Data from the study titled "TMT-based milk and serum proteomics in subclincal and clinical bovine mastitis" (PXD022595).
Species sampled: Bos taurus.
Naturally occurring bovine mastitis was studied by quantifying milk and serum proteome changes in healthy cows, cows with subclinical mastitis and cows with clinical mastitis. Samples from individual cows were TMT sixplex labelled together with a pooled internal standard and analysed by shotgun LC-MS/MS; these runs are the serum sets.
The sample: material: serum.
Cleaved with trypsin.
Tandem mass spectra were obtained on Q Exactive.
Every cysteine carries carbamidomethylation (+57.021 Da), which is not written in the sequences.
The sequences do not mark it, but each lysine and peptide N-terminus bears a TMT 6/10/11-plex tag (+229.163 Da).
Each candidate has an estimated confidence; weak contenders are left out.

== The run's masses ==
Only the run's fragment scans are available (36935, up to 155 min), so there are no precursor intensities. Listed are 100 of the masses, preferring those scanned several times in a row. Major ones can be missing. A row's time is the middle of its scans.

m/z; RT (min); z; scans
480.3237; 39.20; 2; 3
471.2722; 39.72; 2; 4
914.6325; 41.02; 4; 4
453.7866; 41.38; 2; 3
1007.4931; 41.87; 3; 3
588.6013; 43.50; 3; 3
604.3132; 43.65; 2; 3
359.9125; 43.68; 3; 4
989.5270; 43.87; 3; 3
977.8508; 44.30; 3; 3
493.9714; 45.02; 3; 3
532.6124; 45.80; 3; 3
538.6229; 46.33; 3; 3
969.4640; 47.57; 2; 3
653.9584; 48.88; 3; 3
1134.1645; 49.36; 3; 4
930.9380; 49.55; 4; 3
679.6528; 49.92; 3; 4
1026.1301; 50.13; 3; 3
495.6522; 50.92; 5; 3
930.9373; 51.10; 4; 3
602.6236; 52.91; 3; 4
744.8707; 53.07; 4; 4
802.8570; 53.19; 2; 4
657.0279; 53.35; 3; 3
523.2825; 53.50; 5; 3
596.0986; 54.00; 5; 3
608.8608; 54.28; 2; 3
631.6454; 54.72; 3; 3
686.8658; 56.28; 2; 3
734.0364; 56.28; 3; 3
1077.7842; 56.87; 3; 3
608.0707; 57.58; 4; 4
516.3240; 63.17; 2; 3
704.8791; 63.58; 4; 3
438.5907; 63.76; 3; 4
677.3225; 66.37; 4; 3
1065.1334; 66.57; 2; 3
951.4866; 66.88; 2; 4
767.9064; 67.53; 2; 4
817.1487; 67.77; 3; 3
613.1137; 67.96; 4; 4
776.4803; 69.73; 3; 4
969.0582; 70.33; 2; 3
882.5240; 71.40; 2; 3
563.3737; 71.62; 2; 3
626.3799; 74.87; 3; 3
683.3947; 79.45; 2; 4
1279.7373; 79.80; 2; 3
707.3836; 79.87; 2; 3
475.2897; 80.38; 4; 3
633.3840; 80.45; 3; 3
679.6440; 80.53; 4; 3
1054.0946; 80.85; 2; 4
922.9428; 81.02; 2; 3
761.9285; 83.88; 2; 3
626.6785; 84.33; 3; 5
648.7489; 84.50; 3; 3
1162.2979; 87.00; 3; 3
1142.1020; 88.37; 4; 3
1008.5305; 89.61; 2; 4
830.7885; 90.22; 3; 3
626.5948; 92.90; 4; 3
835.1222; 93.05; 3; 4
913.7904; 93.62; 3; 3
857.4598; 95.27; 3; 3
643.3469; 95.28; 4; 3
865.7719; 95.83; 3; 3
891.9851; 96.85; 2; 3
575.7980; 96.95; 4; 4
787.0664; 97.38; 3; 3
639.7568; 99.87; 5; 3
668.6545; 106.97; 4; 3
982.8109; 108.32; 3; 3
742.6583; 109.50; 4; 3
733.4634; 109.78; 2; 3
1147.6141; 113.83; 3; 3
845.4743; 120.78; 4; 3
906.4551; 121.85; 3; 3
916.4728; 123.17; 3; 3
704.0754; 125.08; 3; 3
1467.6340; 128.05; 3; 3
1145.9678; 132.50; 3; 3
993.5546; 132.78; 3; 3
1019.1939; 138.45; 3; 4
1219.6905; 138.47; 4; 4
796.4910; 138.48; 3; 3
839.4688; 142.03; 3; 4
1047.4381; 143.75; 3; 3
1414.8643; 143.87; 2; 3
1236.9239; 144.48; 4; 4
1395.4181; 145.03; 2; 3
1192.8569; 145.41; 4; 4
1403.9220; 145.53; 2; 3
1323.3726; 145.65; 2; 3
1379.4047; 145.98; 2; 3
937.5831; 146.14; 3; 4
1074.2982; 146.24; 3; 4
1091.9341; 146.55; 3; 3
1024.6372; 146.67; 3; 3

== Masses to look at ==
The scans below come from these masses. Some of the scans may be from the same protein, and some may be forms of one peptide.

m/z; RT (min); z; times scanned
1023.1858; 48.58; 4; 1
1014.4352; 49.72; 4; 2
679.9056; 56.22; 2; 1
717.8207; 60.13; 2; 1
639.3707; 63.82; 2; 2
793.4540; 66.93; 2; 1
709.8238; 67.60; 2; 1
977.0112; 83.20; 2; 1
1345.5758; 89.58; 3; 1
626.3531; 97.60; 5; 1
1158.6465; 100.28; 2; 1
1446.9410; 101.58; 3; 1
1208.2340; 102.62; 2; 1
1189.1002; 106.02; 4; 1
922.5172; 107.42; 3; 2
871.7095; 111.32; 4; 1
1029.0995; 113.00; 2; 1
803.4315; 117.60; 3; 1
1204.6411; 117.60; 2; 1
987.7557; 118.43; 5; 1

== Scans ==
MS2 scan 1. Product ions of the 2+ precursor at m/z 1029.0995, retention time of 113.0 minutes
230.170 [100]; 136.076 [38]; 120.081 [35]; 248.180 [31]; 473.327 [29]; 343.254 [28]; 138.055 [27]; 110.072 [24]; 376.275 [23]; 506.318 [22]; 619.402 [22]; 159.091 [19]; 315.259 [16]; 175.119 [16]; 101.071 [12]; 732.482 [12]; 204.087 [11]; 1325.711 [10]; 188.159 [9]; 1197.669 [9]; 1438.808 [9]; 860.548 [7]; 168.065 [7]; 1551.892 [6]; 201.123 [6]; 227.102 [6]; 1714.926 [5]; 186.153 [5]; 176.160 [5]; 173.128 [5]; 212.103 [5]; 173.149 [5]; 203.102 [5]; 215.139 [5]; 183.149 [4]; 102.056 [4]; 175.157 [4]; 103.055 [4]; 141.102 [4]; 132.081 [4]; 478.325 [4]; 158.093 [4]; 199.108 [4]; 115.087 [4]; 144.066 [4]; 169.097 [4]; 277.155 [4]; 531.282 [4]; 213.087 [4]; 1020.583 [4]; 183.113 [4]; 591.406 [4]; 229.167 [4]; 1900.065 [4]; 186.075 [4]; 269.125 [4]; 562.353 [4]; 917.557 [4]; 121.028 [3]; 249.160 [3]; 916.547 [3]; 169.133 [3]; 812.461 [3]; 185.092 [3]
Proposed peptides:
* LYLIQGTQVYIFLTR (almost certain)
From: Hemopexin (HPX, Q3SZV7)
Peaks accounted for: 175.12 y(1) +R; 812.46 y(6); 1197.67 y(10); 1325.71 y(11) +Q; 1438.81 y(12) +I; 1551.89 y(13) +L; 1714.93 y(14) +Y; 343.25 b(1) +L; 506.32 b(2) +Y; 619.40 b(3) +L; 732.48 b(4) +I; 860.55 b(5) +Q; 917.56 b(6) +G; 158.09 y(1)-NH3; 315.26 a(1); 478.33 a(2); 591.41 a(3); 1020.58 parent-NH3++; 101.07 Imm-Q; 120.08 Imm-F; 136.08 Imm-Y; 230.17 whole tag

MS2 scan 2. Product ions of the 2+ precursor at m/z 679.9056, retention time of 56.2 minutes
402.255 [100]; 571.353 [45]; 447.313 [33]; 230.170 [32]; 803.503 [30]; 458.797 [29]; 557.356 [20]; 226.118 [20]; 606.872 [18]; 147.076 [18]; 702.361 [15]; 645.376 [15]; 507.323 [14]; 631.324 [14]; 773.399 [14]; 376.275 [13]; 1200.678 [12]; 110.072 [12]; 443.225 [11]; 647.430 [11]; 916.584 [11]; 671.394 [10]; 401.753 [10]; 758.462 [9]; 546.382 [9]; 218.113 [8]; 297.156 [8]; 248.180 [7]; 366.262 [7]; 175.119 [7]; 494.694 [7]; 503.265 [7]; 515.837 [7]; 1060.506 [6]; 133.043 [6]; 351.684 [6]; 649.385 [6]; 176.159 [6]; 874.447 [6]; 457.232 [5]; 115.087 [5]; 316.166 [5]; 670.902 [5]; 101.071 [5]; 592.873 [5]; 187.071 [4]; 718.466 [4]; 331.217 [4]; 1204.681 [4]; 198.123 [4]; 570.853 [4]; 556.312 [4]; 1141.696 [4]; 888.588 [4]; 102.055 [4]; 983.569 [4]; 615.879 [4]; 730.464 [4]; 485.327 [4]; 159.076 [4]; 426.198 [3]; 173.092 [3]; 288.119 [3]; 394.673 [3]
Proposed peptides:
* TKDLPQAQ (almost certain)
From: Hemopexin (HPX, Q3SZV7)
Peaks accounted for: 147.08 y(1) +Q; 218.11 y(2) +A; 443.23 y(4) +PQ; 556.31 y(5) +L; 331.22 b(1) +T; 803.50 b(3) +KD; 916.58 b(4) +L; 458.80 b(4)++; 507.32 b(5)++ +P; 1141.70 b(6) +Q; 571.35 b(6)++; 606.87 b(7)++ +A; 426.20 y(4)-NH3; 888.59 a(4); 670.90 parent-H2O++; 671.39 parent-NH3++; 297.16 PQA internal; 101.07 Imm-Q; 230.17 whole tag

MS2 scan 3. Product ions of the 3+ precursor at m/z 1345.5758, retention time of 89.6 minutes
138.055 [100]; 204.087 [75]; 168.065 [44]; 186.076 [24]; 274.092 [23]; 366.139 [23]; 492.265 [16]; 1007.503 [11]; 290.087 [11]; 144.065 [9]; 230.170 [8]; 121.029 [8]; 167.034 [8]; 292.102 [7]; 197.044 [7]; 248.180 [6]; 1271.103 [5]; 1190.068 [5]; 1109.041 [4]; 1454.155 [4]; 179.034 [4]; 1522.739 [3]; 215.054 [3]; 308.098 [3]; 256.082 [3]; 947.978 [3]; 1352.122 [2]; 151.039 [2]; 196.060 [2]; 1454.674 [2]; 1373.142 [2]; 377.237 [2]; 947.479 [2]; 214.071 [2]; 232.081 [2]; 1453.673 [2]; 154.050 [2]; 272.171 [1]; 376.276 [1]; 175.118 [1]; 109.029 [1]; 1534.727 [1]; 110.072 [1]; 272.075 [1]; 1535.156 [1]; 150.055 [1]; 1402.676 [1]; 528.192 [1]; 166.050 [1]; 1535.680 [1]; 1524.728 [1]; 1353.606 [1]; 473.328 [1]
Proposed peptides:
* FDPVTGEVNSTYPR with an N-glycan of about 2223 Da, composition not settled, taking the precursor as the M+1 isotope peak (highly likely)
From: Hemopexin (HPX, Q3SZV7)
Peaks accounted for: 175.12 y(1) +R; 272.17 y(2) +P; 377.24 b(1) +F; 492.27 b(2) +D; 1522.74 b(12)-NH3; 138.06 HexNAc fragment; 144.07 HexNAc fragment; 168.07 HexNAc-2H2O; 186.08 HexNAc-H2O; 204.09 HexNAc; 366.14 HexHexNAc; 528.19 Hex2HexNAc; 1007.50 Y1++; 1109.04 Y2++; 1190.07 Y3++; 1271.10 Y4++; 1352.12 Y5++; 230.17 whole tag

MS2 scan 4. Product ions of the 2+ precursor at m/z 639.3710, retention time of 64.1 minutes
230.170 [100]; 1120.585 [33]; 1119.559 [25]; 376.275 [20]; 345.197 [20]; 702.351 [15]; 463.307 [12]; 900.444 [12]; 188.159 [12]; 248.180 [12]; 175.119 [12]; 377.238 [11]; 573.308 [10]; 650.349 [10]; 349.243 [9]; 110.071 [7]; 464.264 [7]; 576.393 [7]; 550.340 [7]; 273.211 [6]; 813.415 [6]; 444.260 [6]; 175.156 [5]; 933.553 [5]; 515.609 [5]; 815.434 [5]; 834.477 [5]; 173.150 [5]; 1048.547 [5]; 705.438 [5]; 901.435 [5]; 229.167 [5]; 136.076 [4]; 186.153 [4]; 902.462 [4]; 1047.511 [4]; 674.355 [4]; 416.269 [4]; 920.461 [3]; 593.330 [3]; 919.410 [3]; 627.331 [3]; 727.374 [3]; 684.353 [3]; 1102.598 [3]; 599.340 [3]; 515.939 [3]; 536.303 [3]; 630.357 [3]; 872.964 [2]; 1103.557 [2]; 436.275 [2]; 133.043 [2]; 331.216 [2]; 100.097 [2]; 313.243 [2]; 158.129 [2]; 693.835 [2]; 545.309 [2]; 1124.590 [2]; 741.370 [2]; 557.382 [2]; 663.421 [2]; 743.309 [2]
Proposed peptides:
* DVEELSK (almost certain)
From: Hemopexin (HPX, Q3SZV7)
Peaks accounted for: 376.28 y(1) +K; 463.31 y(2) +S; 576.39 y(3) +L; 705.44 y(4) +E; 834.48 y(5) +E; 933.55 y(6) +V; 345.20 b(1) +D; 444.26 b(2) +V; 573.31 b(3) +E; 702.35 b(4) +E; 815.43 b(5) +L; 902.46 b(6) +S; 416.27 a(2); 545.31 a(3); 674.36 a(4); 230.17 whole tag
Apparently also in the isolation window: FSYGGCK/2 at m/z 638.84, with 536.30 y(2); 593.33 y(3); 627.33 b(3); 650.35 y(4); 684.35 b(4); 813.42 y(5); 900.44 y(6)

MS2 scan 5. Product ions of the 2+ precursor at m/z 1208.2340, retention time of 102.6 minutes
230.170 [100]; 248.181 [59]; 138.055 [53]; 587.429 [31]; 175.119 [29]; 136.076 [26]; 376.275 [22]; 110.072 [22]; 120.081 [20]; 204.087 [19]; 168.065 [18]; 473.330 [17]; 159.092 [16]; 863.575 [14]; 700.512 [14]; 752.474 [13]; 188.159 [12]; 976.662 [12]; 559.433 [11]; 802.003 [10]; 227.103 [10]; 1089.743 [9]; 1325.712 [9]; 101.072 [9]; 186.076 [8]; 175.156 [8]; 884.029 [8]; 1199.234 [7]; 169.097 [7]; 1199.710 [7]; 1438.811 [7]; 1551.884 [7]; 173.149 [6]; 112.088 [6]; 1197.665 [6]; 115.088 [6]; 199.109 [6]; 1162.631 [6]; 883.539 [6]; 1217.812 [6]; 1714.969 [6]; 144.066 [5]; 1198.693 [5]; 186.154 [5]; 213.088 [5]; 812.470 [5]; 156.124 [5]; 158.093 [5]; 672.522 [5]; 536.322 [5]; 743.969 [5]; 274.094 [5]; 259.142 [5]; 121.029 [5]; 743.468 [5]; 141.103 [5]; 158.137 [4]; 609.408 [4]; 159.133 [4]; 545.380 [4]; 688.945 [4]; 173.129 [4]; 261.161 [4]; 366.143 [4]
Proposed peptides:
* KLYLIQGTQVYIFLTR picked at isotope +1 (almost certain)
From: Hemopexin (HPX, Q3SZV7)
Peaks accounted for: 175.12 y(1) +R; 536.32 y(4) +FLT; 812.47 y(6) +YI; 1197.67 y(10); 1325.71 y(11) +Q; 1438.81 y(12) +I; 1551.88 y(13) +L; 1714.97 y(14) +Y; 587.43 b(1) +K; 700.51 b(2) +L; 863.58 b(3) +Y; 976.66 b(4) +L; 1089.74 b(5) +I; 1217.81 b(6) +Q; 752.47 b(9)++ +GTQ; 802.00 b(10)++ +V; 883.54 b(11)++ +Y; 158.09 y(1)-NH3; 259.14 y(2)-NH3; 743.47 b(9)-H2O++; 743.97 b(9)-NH3++; 559.43 a(1); 672.52 a(2); 1199.23 parent-NH3++; 101.07 Imm-Q; 112.09 Imm-R-NH3; 120.08 Imm-F; 136.08 Imm-Y; 230.17 whole tag

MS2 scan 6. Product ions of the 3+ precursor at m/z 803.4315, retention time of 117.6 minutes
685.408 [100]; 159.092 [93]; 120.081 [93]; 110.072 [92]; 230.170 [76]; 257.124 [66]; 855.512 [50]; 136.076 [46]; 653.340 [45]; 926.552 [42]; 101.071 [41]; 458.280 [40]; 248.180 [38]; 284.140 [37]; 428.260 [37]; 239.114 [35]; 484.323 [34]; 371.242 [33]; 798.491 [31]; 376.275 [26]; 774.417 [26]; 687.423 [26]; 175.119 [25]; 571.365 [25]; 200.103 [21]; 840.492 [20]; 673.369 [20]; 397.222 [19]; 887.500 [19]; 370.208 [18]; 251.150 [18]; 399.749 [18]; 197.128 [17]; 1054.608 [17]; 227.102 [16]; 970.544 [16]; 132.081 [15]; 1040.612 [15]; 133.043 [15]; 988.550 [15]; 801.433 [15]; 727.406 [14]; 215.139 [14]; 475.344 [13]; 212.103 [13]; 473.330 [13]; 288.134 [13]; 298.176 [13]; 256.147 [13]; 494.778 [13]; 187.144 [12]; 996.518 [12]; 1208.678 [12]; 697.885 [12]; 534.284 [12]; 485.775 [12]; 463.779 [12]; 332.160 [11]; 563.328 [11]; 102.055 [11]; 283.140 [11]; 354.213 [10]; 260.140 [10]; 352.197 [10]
Proposed peptides:
* LDLNLGAQATWTELPWLHT (almost certain)
From: Hemopexin (HPX, Q3SZV7)
Peaks accounted for: 257.12 y(2) +HT; 370.21 y(3) +L; 653.34 y(5) +PW; 996.52 y(8) +TEL; 458.28 b(2) +LD; 571.37 b(3) +L; 685.41 b(4) +N; 798.49 b(5) +L; 855.51 b(6) +G; 926.55 b(7) +A; 1054.61 b(8) +Q; 102.06 y(1)-H2O; 239.11 y(2)-H2O; 352.20 y(3)-H2O; 1208.68 b(10)-H2O; 200.10 AQ internal; 251.15 LH internal; 260.14 TW-CO internal; 284.14 PW internal; 288.13 TW internal; 397.22 LPW internal; 534.28 PWLH internal; 101.07 Imm-Q; 110.07 Imm-H; 159.09 Imm-W; 230.17 whole tag

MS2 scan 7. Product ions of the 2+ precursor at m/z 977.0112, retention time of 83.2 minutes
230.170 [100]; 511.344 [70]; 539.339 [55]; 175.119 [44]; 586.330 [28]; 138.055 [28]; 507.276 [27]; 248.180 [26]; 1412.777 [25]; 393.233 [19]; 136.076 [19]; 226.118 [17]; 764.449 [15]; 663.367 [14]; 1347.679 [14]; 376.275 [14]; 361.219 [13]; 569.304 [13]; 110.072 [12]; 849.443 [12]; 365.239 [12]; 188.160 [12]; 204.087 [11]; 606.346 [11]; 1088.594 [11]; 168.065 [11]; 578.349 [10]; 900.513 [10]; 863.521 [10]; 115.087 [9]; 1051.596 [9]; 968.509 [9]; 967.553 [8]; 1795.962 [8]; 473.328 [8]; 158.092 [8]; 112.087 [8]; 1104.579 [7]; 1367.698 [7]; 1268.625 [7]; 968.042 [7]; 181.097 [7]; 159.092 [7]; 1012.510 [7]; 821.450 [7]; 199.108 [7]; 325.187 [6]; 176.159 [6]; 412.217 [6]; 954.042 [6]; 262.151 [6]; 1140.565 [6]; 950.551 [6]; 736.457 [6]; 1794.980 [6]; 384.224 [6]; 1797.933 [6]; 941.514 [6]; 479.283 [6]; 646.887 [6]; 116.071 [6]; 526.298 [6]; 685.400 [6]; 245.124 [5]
Proposed peptides:
* YNVGWYQQVPGSGLR (almost certain)
From: Ig-like domain-containing protein (A0AAA9TUD4)
Peaks accounted for: 175.12 y(1) +R; 586.33 y(6); 685.40 y(7) +V; 941.51 y(9) +QQ; 1104.58 y(10) +Y; 1347.68 y(12) +GW; 393.23 b(1) +Y; 507.28 b(2) +N; 606.35 b(3) +V; 663.37 b(4) +G; 849.44 b(5) +W; 1012.51 b(6) +Y; 1140.57 b(7) +Q; 1268.63 b(8) +Q; 1367.70 b(9) +V; 158.09 y(1)-NH3; 569.30 y(6)-NH3; 365.24 a(1); 479.28 a(2); 578.35 a(3); 821.45 a(5); 325.19 QVP internal; 412.22 PGSGL internal; 112.09 Imm-R-NH3; 136.08 Imm-Y; 159.09 Imm-W; 230.17 whole tag

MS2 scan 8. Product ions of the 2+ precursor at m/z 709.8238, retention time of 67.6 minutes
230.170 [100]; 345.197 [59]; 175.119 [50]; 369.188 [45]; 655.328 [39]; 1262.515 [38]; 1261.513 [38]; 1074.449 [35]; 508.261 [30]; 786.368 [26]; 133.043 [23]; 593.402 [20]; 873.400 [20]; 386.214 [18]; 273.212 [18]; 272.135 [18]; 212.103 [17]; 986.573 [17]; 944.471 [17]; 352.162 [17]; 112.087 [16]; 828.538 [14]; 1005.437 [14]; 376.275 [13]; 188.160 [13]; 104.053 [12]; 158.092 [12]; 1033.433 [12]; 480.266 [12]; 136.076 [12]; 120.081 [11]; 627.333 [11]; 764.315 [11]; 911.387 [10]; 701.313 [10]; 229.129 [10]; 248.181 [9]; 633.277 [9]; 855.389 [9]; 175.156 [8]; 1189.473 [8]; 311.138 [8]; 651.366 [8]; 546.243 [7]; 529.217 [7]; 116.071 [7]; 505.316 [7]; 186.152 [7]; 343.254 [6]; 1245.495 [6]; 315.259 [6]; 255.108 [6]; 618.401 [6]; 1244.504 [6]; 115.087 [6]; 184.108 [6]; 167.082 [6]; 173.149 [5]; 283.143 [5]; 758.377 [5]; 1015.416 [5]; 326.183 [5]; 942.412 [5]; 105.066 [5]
Proposed peptides:
* DYFMSCPNR (almost certain)
From: Hemopexin (HPX, Q3SZV7)
Peaks accounted for: 175.12 y(1) +R; 386.21 y(3) +PN; 546.24 y(4) +C; 633.28 y(5) +S; 764.32 y(6) +M; 911.39 y(7) +F; 1074.45 y(8) +Y; 345.20 b(1) +D; 508.26 b(2) +Y; 655.33 b(3) +F; 786.37 b(4) +M; 873.40 b(5) +S; 1033.43 b(6) +C; 158.09 y(1)-NH3; 272.14 y(2)-NH3; 369.19 y(3)-NH3; 529.22 y(4)-NH3; 855.39 b(5)-H2O; 1015.42 b(6)-H2O; 480.27 a(2); 627.33 a(3); 758.38 a(4); 1005.44 a(6); 701.31 parent-NH3++; 184.11 PN-CO internal; 212.10 PN internal; 283.14 YF-CO internal; 311.14 YF internal; 104.05 Imm-M; 112.09 Imm-R-NH3; 120.08 Imm-F; 133.04 Imm-C(cam); 136.08 Imm-Y; 230.17 whole tag

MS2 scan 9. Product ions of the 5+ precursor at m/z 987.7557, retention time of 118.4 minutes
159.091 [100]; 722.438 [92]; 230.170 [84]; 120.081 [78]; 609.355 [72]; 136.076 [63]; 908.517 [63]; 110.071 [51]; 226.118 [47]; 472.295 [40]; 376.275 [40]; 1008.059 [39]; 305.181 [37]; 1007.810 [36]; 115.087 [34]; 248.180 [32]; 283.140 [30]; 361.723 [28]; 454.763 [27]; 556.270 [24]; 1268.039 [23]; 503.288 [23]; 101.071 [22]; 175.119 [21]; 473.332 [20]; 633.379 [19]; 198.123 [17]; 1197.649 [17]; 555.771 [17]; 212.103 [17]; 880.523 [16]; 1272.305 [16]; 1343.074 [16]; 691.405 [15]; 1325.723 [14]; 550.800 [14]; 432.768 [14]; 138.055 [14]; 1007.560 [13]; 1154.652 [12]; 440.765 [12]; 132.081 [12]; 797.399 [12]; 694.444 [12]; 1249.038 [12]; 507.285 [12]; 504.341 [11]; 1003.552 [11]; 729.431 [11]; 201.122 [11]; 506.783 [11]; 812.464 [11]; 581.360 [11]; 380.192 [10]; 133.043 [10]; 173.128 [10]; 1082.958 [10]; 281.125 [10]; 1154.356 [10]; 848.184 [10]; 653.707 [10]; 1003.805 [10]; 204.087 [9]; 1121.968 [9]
Compared with scan 1, this peptide measures about 2877.56 Da heavier. The peaks in common include that scan's y(1), y(6), y(10) and y(11).
Proposed peptides:
* IEHLWPQGPSTVDAAFLWDKKLYLIQGTQVYIFLTR (highly likely)
From: Hemopexin (HPX, Q3SZV7)
Peaks accounted for: 175.12 y(1) +R; 812.46 y(6); 1197.65 y(10); 1325.72 y(11) +Q; 848.18 y(17)+++; 1249.04 y(28)+++; 1268.04 y(29)+++ +G; 1343.07 y(31)+++ +PQ; 472.30 b(2) +IE; 609.36 b(3) +H; 305.18 b(3)++; 722.44 b(4) +L; 361.72 b(4)++; 908.52 b(5) +W; 454.76 b(5)++; 503.29 b(6)++ +P; 581.36 a(3); 694.44 a(4); 880.52 a(5); 173.13 TV-CO internal; 198.12 PQ-CO internal; 201.12 TV internal; 226.12 PQ internal; 283.14 PQG internal; 380.19 EHL internal; 101.07 Imm-Q; 110.07 Imm-H; 120.08 Imm-F; 136.08 Imm-Y; 159.09 Imm-W; 230.17 whole tag

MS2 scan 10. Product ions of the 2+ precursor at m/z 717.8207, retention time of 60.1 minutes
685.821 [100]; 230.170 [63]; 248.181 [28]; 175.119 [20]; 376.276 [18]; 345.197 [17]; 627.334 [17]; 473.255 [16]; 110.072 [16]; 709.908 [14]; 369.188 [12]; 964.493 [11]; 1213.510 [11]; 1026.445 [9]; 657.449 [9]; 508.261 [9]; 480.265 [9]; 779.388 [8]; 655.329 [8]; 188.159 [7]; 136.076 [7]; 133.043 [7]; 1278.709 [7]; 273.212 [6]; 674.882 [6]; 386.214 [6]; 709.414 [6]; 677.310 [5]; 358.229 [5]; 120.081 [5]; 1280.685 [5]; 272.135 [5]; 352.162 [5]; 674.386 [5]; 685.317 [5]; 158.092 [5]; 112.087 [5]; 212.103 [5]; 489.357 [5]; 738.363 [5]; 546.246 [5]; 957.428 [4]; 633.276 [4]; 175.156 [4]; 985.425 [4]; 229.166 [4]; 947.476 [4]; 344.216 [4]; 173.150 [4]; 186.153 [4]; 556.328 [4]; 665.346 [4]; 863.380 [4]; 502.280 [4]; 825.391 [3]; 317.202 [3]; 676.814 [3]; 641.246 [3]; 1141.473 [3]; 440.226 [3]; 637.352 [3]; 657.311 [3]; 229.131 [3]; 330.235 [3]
Against scan 8, this peptide measures about 15.99 Da heavier. Recurring here: scan 8's b(1), b(2), b(3), y(1), y(3), y(4) and y(5).
Proposed peptides:
* DYFM[Oxidation]SCPNR (almost certain)
From: Hemopexin (HPX, Q3SZV7)
Peaks accounted for: 175.12 y(1) +R; 386.21 y(3) +PN; 546.25 y(4) +C; 633.28 y(5) +S; 345.20 b(1) +D; 508.26 b(2) +Y; 655.33 b(3) +F; 158.09 y(1)-NH3; 272.14 y(2)-NH3; 369.19 y(3)-NH3; 863.38 y(7)-CH4SO; 1026.45 y(8)-CH4SO; 738.36 b(4)-CH4SO; 985.43 b(6)-CH4SO; 317.20 a(1); 480.27 a(2); 627.33 a(3); 685.82 parent-CH4SO++; 112.09 Imm-R-NH3; 120.08 Imm-F; 133.04 Imm-C(cam); 136.08 Imm-Y; 230.17 whole tag

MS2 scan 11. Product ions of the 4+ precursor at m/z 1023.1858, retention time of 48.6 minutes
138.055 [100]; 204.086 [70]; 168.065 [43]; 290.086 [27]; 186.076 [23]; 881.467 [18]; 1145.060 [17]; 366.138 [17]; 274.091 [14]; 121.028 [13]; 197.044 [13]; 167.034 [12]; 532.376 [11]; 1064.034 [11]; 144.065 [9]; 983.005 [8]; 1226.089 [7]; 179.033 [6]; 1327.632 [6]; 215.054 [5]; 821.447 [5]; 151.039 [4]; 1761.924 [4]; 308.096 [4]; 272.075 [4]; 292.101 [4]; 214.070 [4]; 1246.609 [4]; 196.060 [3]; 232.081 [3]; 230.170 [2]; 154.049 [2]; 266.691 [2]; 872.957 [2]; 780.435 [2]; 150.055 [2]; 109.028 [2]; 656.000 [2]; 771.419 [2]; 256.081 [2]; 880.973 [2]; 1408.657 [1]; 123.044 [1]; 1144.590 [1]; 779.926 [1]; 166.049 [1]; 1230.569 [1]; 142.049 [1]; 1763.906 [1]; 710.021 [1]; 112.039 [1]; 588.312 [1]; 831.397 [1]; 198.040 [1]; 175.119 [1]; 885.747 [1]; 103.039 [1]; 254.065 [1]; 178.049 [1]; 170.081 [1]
Proposed peptides:
* NATQHMDKR with an N-glycan of about 2530 Da, composition not settled, taking the precursor as the M+1 isotope peak (highly likely)
From: Hemopexin (HPX, Q3SZV7)
Peaks accounted for: 175.12 y(1) +R; 532.38 y(2) +K; 266.69 y(2)++; 1144.59 y(7); 138.06 HexNAc fragment; 144.07 HexNAc fragment; 168.07 HexNAc-2H2O; 186.08 HexNAc-H2O; 204.09 HexNAc; 274.09 NeuAc-H2O; 292.10 NeuAc; 366.14 HexHexNAc; 779.93 Y0++; 881.47 Y1++; 983.01 Y2++; 1064.03 Y3++; 1145.06 Y4++; 1226.09 Y5++; 1761.92 Y1; 230.17 whole tag; 780.44 Y0++ M+1

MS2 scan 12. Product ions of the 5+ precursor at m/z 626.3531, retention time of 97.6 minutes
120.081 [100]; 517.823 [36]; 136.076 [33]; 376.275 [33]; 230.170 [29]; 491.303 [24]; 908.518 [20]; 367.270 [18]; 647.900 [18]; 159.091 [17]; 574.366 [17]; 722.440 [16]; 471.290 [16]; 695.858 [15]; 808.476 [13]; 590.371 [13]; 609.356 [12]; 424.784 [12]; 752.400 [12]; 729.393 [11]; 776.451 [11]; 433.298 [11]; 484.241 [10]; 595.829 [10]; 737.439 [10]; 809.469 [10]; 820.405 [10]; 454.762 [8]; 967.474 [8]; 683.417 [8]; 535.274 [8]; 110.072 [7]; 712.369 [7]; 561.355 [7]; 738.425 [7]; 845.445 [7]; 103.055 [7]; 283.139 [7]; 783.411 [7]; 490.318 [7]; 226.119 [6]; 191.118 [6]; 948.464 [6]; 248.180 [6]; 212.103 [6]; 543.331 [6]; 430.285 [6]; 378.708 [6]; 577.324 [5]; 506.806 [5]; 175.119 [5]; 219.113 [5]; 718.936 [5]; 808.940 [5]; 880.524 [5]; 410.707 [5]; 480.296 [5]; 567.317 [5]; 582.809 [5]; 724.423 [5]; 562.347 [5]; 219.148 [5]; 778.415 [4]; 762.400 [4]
Proposed peptides:
* IEHLWPQGPSTVDAAFLWDKK picked at isotope +2 (almost certain)
From: Hemopexin (HPX, Q3SZV7)
Peaks accounted for: 376.28 y(1) +K; 367.27 y(2)++ +K; 424.78 y(3)++ +D; 517.82 y(4)++ +W; 574.37 y(5)++ +L; 647.90 y(6)++ +F; 683.42 y(7)++ +A; 718.94 y(8)++ +A; 776.45 y(9)++ +D; 609.36 b(3) +IEH; 722.44 b(4) +L; 908.52 b(5) +W; 454.76 b(5)++; 567.32 b(7)++ +PQ; 595.83 b(8)++ +G; 845.45 b(13)++; 729.39 b(11)-H2O++; 880.52 a(5); 191.12 AF-CO internal; 219.11 AF internal; 226.12 PQ internal; 283.14 PQG internal; 110.07 Imm-H; 120.08 Imm-F; 159.09 Imm-W; 230.17 whole tag

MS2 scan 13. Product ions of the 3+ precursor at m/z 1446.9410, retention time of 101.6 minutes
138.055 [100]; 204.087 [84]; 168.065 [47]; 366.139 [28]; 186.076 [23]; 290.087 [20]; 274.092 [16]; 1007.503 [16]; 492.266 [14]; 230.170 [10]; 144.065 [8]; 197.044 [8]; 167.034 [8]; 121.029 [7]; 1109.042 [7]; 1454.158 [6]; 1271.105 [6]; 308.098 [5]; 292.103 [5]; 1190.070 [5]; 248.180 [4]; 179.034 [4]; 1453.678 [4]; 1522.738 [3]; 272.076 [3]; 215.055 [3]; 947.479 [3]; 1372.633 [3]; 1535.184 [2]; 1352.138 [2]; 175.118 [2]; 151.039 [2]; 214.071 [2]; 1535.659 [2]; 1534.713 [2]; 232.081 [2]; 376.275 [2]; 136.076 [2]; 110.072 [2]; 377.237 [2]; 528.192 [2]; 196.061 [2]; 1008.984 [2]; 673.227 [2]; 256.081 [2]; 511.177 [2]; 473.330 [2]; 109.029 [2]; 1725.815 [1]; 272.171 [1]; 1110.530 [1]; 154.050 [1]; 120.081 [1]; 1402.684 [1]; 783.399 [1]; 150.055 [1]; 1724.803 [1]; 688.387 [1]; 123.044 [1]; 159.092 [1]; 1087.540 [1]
Proposed peptides:
* FDPVTGEVNSTYPR, glycosylated (about 2528 Da of glycan, composition uncertain) (highly likely)
From: Hemopexin (HPX, Q3SZV7)
Peaks accounted for: 175.12 y(1) +R; 272.17 y(2) +P; 377.24 b(1) +F; 492.27 b(2) +D; 688.39 b(4) +PV; 1522.74 b(12)-NH3; 138.06 HexNAc fragment; 144.07 HexNAc fragment; 168.07 HexNAc-2H2O; 186.08 HexNAc-H2O; 204.09 HexNAc; 274.09 NeuAc-H2O; 290.09 NeuGc-H2O; 292.10 NeuAc; 308.10 NeuGc; 366.14 HexHexNAc; 528.19 Hex2HexNAc; 1007.50 Y1++; 1109.04 Y2++; 1190.07 Y3++; 1271.11 Y4++; 120.08 Imm-F; 136.08 Imm-Y; 230.17 whole tag

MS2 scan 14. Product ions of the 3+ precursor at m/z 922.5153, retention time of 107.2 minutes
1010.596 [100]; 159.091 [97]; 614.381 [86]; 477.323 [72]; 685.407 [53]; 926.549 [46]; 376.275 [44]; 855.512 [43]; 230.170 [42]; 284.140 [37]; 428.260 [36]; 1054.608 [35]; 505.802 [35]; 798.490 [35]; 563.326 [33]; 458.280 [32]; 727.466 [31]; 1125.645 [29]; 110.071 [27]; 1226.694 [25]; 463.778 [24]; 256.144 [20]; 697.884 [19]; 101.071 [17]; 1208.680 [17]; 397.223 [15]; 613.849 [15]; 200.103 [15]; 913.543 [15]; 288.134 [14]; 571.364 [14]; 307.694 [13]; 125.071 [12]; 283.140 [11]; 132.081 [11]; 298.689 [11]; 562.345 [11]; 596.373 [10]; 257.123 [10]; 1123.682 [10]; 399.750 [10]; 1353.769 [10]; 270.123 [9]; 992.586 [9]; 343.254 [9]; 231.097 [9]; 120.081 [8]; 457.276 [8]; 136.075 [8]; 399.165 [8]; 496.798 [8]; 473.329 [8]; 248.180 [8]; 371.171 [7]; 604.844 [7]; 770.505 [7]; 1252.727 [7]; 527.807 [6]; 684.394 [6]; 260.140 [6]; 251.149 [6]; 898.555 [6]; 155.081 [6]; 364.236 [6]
Against scan 6, this peptide measures about 357.25 Da heavier. Shared peaks include that scan's b(2), b(3), b(4), b(5), b(6), b(7) and b(8). Shifted by that mass: scan 6's y(2) to 614.38 (y(3) here), y(3) to 727.47 (y(4) here), y(5) to 1010.60 (y(6) here), y(8) to 1353.77 (y(9) here).
Proposed peptides:
* LDLNLGAQATWTELPWLHTK (almost certain)
From: Hemopexin (HPX, Q3SZV7)
Peaks accounted for: 376.28 y(1) +K; 477.32 y(2) +T; 614.38 y(3) +H; 307.69 y(3)++; 727.47 y(4) +L; 364.24 y(4)++; 913.54 y(5) +W; 457.28 y(5)++; 1010.60 y(6) +P; 505.80 y(6)++; 1123.68 y(7) +L; 562.35 y(7)++; 1252.73 y(8) +E; 1353.77 y(9) +T; 343.25 b(1) +L; 458.28 b(2) +D; 571.36 b(3) +L; 685.41 b(4) +N; 798.49 b(5) +L; 855.51 b(6) +G; 926.55 b(7) +A; 1054.61 b(8) +Q; 1125.65 b(9) +A; 1226.69 b(10) +T; 596.37 y(3)-H2O; 298.69 y(3)-H2O++; 992.59 y(6)-H2O; 496.80 y(6)-H2O++; 1208.68 b(10)-H2O; 898.56 a(7); 200.10 AQ internal; 231.10 TE internal; 251.15 LH internal; 256.14 PW-CO internal; 257.12 GAQ internal; 260.14 TW-CO internal; 270.12 TW-H2O internal; 284.14 PW internal; 288.13 TW internal; 397.22 LPW internal; 101.07 Imm-Q; 110.07 Imm-H; 159.09 Imm-W; 230.17 whole tag

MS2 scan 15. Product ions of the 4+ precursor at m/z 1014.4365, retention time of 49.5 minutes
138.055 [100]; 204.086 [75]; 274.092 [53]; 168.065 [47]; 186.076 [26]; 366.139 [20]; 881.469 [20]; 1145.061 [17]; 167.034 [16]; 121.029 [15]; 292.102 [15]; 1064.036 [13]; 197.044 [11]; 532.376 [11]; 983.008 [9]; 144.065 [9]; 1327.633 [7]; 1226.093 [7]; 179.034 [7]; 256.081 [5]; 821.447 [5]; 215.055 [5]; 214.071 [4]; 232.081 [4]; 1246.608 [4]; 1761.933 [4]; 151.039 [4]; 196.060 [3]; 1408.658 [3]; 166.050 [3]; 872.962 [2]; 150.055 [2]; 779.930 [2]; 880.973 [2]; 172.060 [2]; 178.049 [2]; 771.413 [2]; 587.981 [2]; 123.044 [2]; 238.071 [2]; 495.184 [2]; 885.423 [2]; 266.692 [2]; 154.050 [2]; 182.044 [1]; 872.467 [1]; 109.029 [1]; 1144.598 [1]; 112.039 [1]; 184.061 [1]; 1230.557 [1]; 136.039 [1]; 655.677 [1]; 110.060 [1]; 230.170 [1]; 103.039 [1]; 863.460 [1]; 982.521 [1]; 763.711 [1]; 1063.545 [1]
Proposed peptides:
* N[Glycan:HexNAc4Hex5NeuAc3]ATQHMDKR (highly likely)
From: Hemopexin (HPX, Q3SZV7)
Peaks accounted for: 532.38 y(2) +KR; 266.69 y(2)++; 1144.60 y(7); 138.06 HexNAc fragment; 144.07 HexNAc fragment; 168.07 HexNAc-2H2O; 186.08 HexNAc-H2O; 204.09 HexNAc; 274.09 NeuAc-H2O; 292.10 NeuAc; 366.14 HexHexNAc; 587.98 Y1+++; 655.68 Y2+++; 763.71 Y4+++; 779.93 Y0++; 881.47 Y1++; 983.01 Y2++; 1064.04 Y3++; 1145.06 Y4++; 1226.09 Y5++; 1761.93 Y1; 230.17 whole tag

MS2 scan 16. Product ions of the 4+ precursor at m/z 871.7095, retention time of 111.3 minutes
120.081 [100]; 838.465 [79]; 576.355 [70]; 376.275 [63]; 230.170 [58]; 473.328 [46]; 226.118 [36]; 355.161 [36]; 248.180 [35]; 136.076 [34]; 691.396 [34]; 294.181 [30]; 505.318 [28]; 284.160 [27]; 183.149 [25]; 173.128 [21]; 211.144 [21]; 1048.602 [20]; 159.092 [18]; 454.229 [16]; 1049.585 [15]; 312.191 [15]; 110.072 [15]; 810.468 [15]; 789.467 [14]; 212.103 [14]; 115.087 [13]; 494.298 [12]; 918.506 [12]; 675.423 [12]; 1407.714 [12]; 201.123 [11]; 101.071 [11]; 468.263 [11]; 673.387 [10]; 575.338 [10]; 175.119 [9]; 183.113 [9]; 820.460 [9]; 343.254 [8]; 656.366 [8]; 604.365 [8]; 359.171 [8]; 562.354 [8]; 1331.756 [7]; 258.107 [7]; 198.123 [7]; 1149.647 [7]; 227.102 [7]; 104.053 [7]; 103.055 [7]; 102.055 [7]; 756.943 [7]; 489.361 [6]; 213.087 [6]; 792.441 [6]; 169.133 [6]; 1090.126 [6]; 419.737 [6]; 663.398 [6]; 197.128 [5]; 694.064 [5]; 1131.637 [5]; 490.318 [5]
Proposed peptides:
* LFNSFPITVTVPQEVSSPNFMENVAEK picked at isotope +1 (highly likely)
From: Clusterin (CLU, P17697)
Peaks accounted for: 376.28 y(1) +K; 505.32 y(2) +E; 576.36 y(3) +A; 675.42 y(4) +V; 789.47 y(5) +N; 918.51 y(6) +E; 1407.71 y(10); 343.25 b(1) +L; 490.32 b(2) +F; 604.37 b(3) +N; 691.40 b(4) +S; 838.47 b(5) +F; 1048.60 b(7) +PI; 1149.65 b(8) +T; 673.39 b(4)-H2O; 820.46 b(5)-H2O; 1131.64 b(8)-H2O; 1331.76 b(10)-H2O; 663.40 a(4); 810.47 a(5); 169.13 VP-CO internal; 173.13 TV-CO internal; 183.11 TV-H2O internal; 183.15 PI-CO internal; 197.13 VP internal; 198.12 PQ-CO internal; 201.12 TV internal; 211.14 PI internal; 212.10 PN internal; 226.12 PQ internal; 258.11 QE internal; 294.18 PIT-H2O internal; 312.19 PIT internal; 355.16 PQE internal; 359.17 PNF internal; 454.23 VPQE internal; 101.07 Imm-Q; 102.06 Imm-E; 104.05 Imm-M; 120.08 Imm-F; 230.17 whole tag

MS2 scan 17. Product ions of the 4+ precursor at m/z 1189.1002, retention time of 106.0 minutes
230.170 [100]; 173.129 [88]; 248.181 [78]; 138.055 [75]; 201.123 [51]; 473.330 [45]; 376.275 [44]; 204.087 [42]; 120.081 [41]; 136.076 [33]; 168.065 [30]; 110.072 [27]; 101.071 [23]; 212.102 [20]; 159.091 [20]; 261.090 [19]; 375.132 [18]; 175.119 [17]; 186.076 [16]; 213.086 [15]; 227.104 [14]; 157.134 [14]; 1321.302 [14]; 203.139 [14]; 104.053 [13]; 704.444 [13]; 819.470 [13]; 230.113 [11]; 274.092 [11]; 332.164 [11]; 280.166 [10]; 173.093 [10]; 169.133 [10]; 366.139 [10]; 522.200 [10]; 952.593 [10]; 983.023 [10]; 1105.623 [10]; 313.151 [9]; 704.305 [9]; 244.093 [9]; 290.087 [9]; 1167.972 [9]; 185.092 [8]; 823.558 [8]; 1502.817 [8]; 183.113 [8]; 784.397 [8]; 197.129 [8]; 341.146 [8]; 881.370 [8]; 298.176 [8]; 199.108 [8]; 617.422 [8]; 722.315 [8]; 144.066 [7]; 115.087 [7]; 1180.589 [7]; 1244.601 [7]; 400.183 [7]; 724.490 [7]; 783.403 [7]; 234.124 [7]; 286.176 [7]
Proposed peptides: unassigned

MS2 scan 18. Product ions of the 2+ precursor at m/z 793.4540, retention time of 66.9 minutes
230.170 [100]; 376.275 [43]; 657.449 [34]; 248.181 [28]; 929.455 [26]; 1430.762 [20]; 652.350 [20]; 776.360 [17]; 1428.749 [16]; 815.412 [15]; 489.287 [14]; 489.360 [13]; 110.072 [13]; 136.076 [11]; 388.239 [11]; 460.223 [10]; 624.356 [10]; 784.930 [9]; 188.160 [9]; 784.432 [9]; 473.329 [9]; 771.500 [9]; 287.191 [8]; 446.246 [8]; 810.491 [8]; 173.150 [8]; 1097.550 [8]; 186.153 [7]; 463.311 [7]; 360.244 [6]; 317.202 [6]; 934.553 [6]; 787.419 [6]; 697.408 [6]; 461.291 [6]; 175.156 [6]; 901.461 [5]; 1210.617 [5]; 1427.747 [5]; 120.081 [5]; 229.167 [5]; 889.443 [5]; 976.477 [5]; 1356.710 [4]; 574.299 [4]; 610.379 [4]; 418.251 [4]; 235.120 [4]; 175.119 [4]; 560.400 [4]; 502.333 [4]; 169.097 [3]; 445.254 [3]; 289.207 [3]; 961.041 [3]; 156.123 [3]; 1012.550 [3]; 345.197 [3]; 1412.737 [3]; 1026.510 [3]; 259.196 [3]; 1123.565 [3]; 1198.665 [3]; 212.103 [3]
Proposed peptides:
* GTTYYNPALK (almost certain)
From: Ig heavy chain variable region (A0A6B9SBD0)
Peaks accounted for: 376.28 y(1) +K; 489.36 y(2) +L; 560.40 y(3) +A; 657.45 y(4) +P; 934.55 y(6) +YN; 1198.67 y(8) +TY; 287.19 b(1) +G; 388.24 b(2) +T; 489.29 b(3) +T; 652.35 b(4) +Y; 815.41 b(5) +Y; 929.46 b(6) +N; 1026.51 b(7) +P; 1097.55 b(8) +A; 259.20 a(1); 360.24 a(2); 461.29 a(3); 624.36 a(4); 787.42 a(5); 901.46 a(6); 169.10 PA internal; 212.10 NP internal; 136.08 Imm-Y; 230.17 whole tag

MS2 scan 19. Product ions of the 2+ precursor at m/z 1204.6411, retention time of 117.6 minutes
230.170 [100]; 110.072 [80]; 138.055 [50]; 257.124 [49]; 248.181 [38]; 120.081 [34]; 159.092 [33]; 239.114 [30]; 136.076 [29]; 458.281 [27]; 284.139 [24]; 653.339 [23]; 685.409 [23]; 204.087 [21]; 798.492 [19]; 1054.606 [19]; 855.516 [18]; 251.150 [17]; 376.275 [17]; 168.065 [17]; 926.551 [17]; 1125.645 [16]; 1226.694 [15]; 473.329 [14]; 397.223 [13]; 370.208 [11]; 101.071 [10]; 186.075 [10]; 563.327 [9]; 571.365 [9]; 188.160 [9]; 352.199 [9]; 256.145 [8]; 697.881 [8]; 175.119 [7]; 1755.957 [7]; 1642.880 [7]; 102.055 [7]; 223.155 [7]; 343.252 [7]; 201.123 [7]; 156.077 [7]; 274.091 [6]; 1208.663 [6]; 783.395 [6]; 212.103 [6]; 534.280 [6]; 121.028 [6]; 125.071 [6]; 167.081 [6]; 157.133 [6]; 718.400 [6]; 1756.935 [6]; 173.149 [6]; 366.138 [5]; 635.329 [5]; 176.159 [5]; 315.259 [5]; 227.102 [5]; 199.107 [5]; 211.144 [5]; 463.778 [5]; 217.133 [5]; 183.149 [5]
Same neutral mass as scan 6, in a different charge state and at about the same time. The peaks in common include scan 6's b(4), b(5), b(6), b(7), b(8), y(2), y(3) and y(5).
Proposed peptides:
* LDLNLGAQATWTELPWLHT (almost certain)
From: Hemopexin (HPX, Q3SZV7)
Peaks accounted for: 257.12 y(2) +HT; 370.21 y(3) +L; 653.34 y(5) +PW; 343.25 b(1) +L; 458.28 b(2) +D; 571.37 b(3) +L; 685.41 b(4) +N; 798.49 b(5) +L; 855.52 b(6) +G; 926.55 b(7) +A; 1054.61 b(8) +Q; 1125.65 b(9) +A; 1226.69 b(10) +T; 1755.96 b(14); 102.06 y(1)-H2O; 239.11 y(2)-H2O; 352.20 y(3)-H2O; 635.33 y(5)-H2O; 315.26 a(1); 183.15 LP-CO internal; 211.14 LP internal; 223.16 LH-CO internal; 251.15 LH internal; 256.15 PW-CO internal; 284.14 PW internal; 397.22 LPW internal; 534.28 PWLH internal; 101.07 Imm-Q; 110.07 Imm-H; 159.09 Imm-W; 230.17 whole tag

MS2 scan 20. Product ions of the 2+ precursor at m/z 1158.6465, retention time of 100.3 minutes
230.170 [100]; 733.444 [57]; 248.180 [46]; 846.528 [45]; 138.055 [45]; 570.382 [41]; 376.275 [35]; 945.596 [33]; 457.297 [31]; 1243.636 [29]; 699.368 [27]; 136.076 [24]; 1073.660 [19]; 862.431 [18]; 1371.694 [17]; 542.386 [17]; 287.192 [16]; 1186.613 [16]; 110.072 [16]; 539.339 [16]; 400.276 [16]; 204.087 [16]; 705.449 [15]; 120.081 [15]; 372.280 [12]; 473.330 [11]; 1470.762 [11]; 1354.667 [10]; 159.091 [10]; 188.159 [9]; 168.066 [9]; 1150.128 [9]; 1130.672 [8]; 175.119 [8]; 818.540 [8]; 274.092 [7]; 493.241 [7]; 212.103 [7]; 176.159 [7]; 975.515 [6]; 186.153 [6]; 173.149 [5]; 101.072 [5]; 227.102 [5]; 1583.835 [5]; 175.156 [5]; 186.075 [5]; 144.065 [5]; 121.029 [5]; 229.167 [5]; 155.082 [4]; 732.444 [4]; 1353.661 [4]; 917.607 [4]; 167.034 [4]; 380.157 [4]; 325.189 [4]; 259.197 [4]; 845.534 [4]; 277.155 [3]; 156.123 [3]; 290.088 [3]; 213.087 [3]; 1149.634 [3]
Proposed peptides:
* GLGLYLVQGPNLYCYK (almost certain)
From: Hemopexin (HPX, Q3SZV7)
Peaks accounted for: 376.28 y(1) +K; 539.34 y(2) +Y; 699.37 y(3) +C; 862.43 y(4) +Y; 975.52 y(5) +L; 1186.61 y(7) +PN; 1243.64 y(8) +G; 1371.69 y(9) +Q; 1470.76 y(10) +V; 1583.84 y(11) +L; 287.19 b(1) +G; 400.28 b(2) +L; 457.30 b(3) +G; 570.38 b(4) +L; 733.44 b(5) +Y; 846.53 b(6) +L; 945.60 b(7) +V; 1073.66 b(8) +Q; 1130.67 b(9) +G; 1354.67 y(9)-NH3; 259.20 a(1); 372.28 a(2); 542.39 a(4); 705.45 a(5); 917.61 a(7); 1149.63 parent-H2O++; 1150.13 parent-NH3++; 155.08 GP internal; 212.10 PN internal; 277.16 LY internal; 325.19 PNL internal; 101.07 Imm-Q; 136.08 Imm-Y; 230.17 whole tag

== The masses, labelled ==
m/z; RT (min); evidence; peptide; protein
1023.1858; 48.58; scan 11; NATQHMDKR plus an N-glycan near 2530 Da; its composition is open, taking the precursor as the M+1 isotope peak; HPX
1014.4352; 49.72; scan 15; N[Glycan:HexNAc4Hex5NeuAc3]ATQHMDKR; HPX
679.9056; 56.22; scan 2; TKDLPQAQ; HPX
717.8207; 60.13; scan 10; DYFM[Oxidation]SCPNR; HPX
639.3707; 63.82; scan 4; DVEELSK; HPX
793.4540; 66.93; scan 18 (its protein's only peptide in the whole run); GTTYYNPALK; Ig heavy chain variable region (A0A6B9SBD0) (rests on one peptide)
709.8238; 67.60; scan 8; DYFMSCPNR; HPX
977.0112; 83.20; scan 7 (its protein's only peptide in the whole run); YNVGWYQQVPGSGLR; Ig-like domain-containing protein (A0AAA9TUD4) (rests on one peptide)
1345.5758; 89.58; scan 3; FDPVTGEVNSTYPR with an N-glycan of about 2223 Da, composition not settled, taking the precursor as the M+1 isotope peak; HPX
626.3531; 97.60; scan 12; IEHLWPQGPSTVDAAFLWDKK picked at isotope +2; HPX
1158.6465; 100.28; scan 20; GLGLYLVQGPNLYCYK; HPX
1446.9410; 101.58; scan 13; FDPVTGEVNSTYPR with an N-glycan of about 2528 Da, composition not settled; HPX
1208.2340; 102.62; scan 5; KLYLIQGTQVYIFLTR picked at isotope +1; HPX
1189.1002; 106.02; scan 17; not assigned; -
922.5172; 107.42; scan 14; LDLNLGAQATWTELPWLHTK; HPX
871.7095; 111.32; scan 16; LFNSFPITVTVPQEVSSPNFMENVAEK picked at isotope +1; CLU
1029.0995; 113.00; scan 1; LYLIQGTQVYIFLTR; HPX
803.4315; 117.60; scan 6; LDLNLGAQATWTELPWLHT; HPX
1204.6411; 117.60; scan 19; LDLNLGAQATWTELPWLHT; HPX
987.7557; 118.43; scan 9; IEHLWPQGPSTVDAAFLWDKKLYLIQGTQVYIFLTR; HPX

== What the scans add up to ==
- Scans 1, 2, 3, 4, 5, 6, 8, 9, 10, 11, 12, 13, 14, 15, 19 and 20: 12 peptides of Hemopexin (HPX, Q3SZV7). These scans cover residues 210-223, 227-235, 241-249, 290-325, 376-395 and 415-445 of its 459 residues.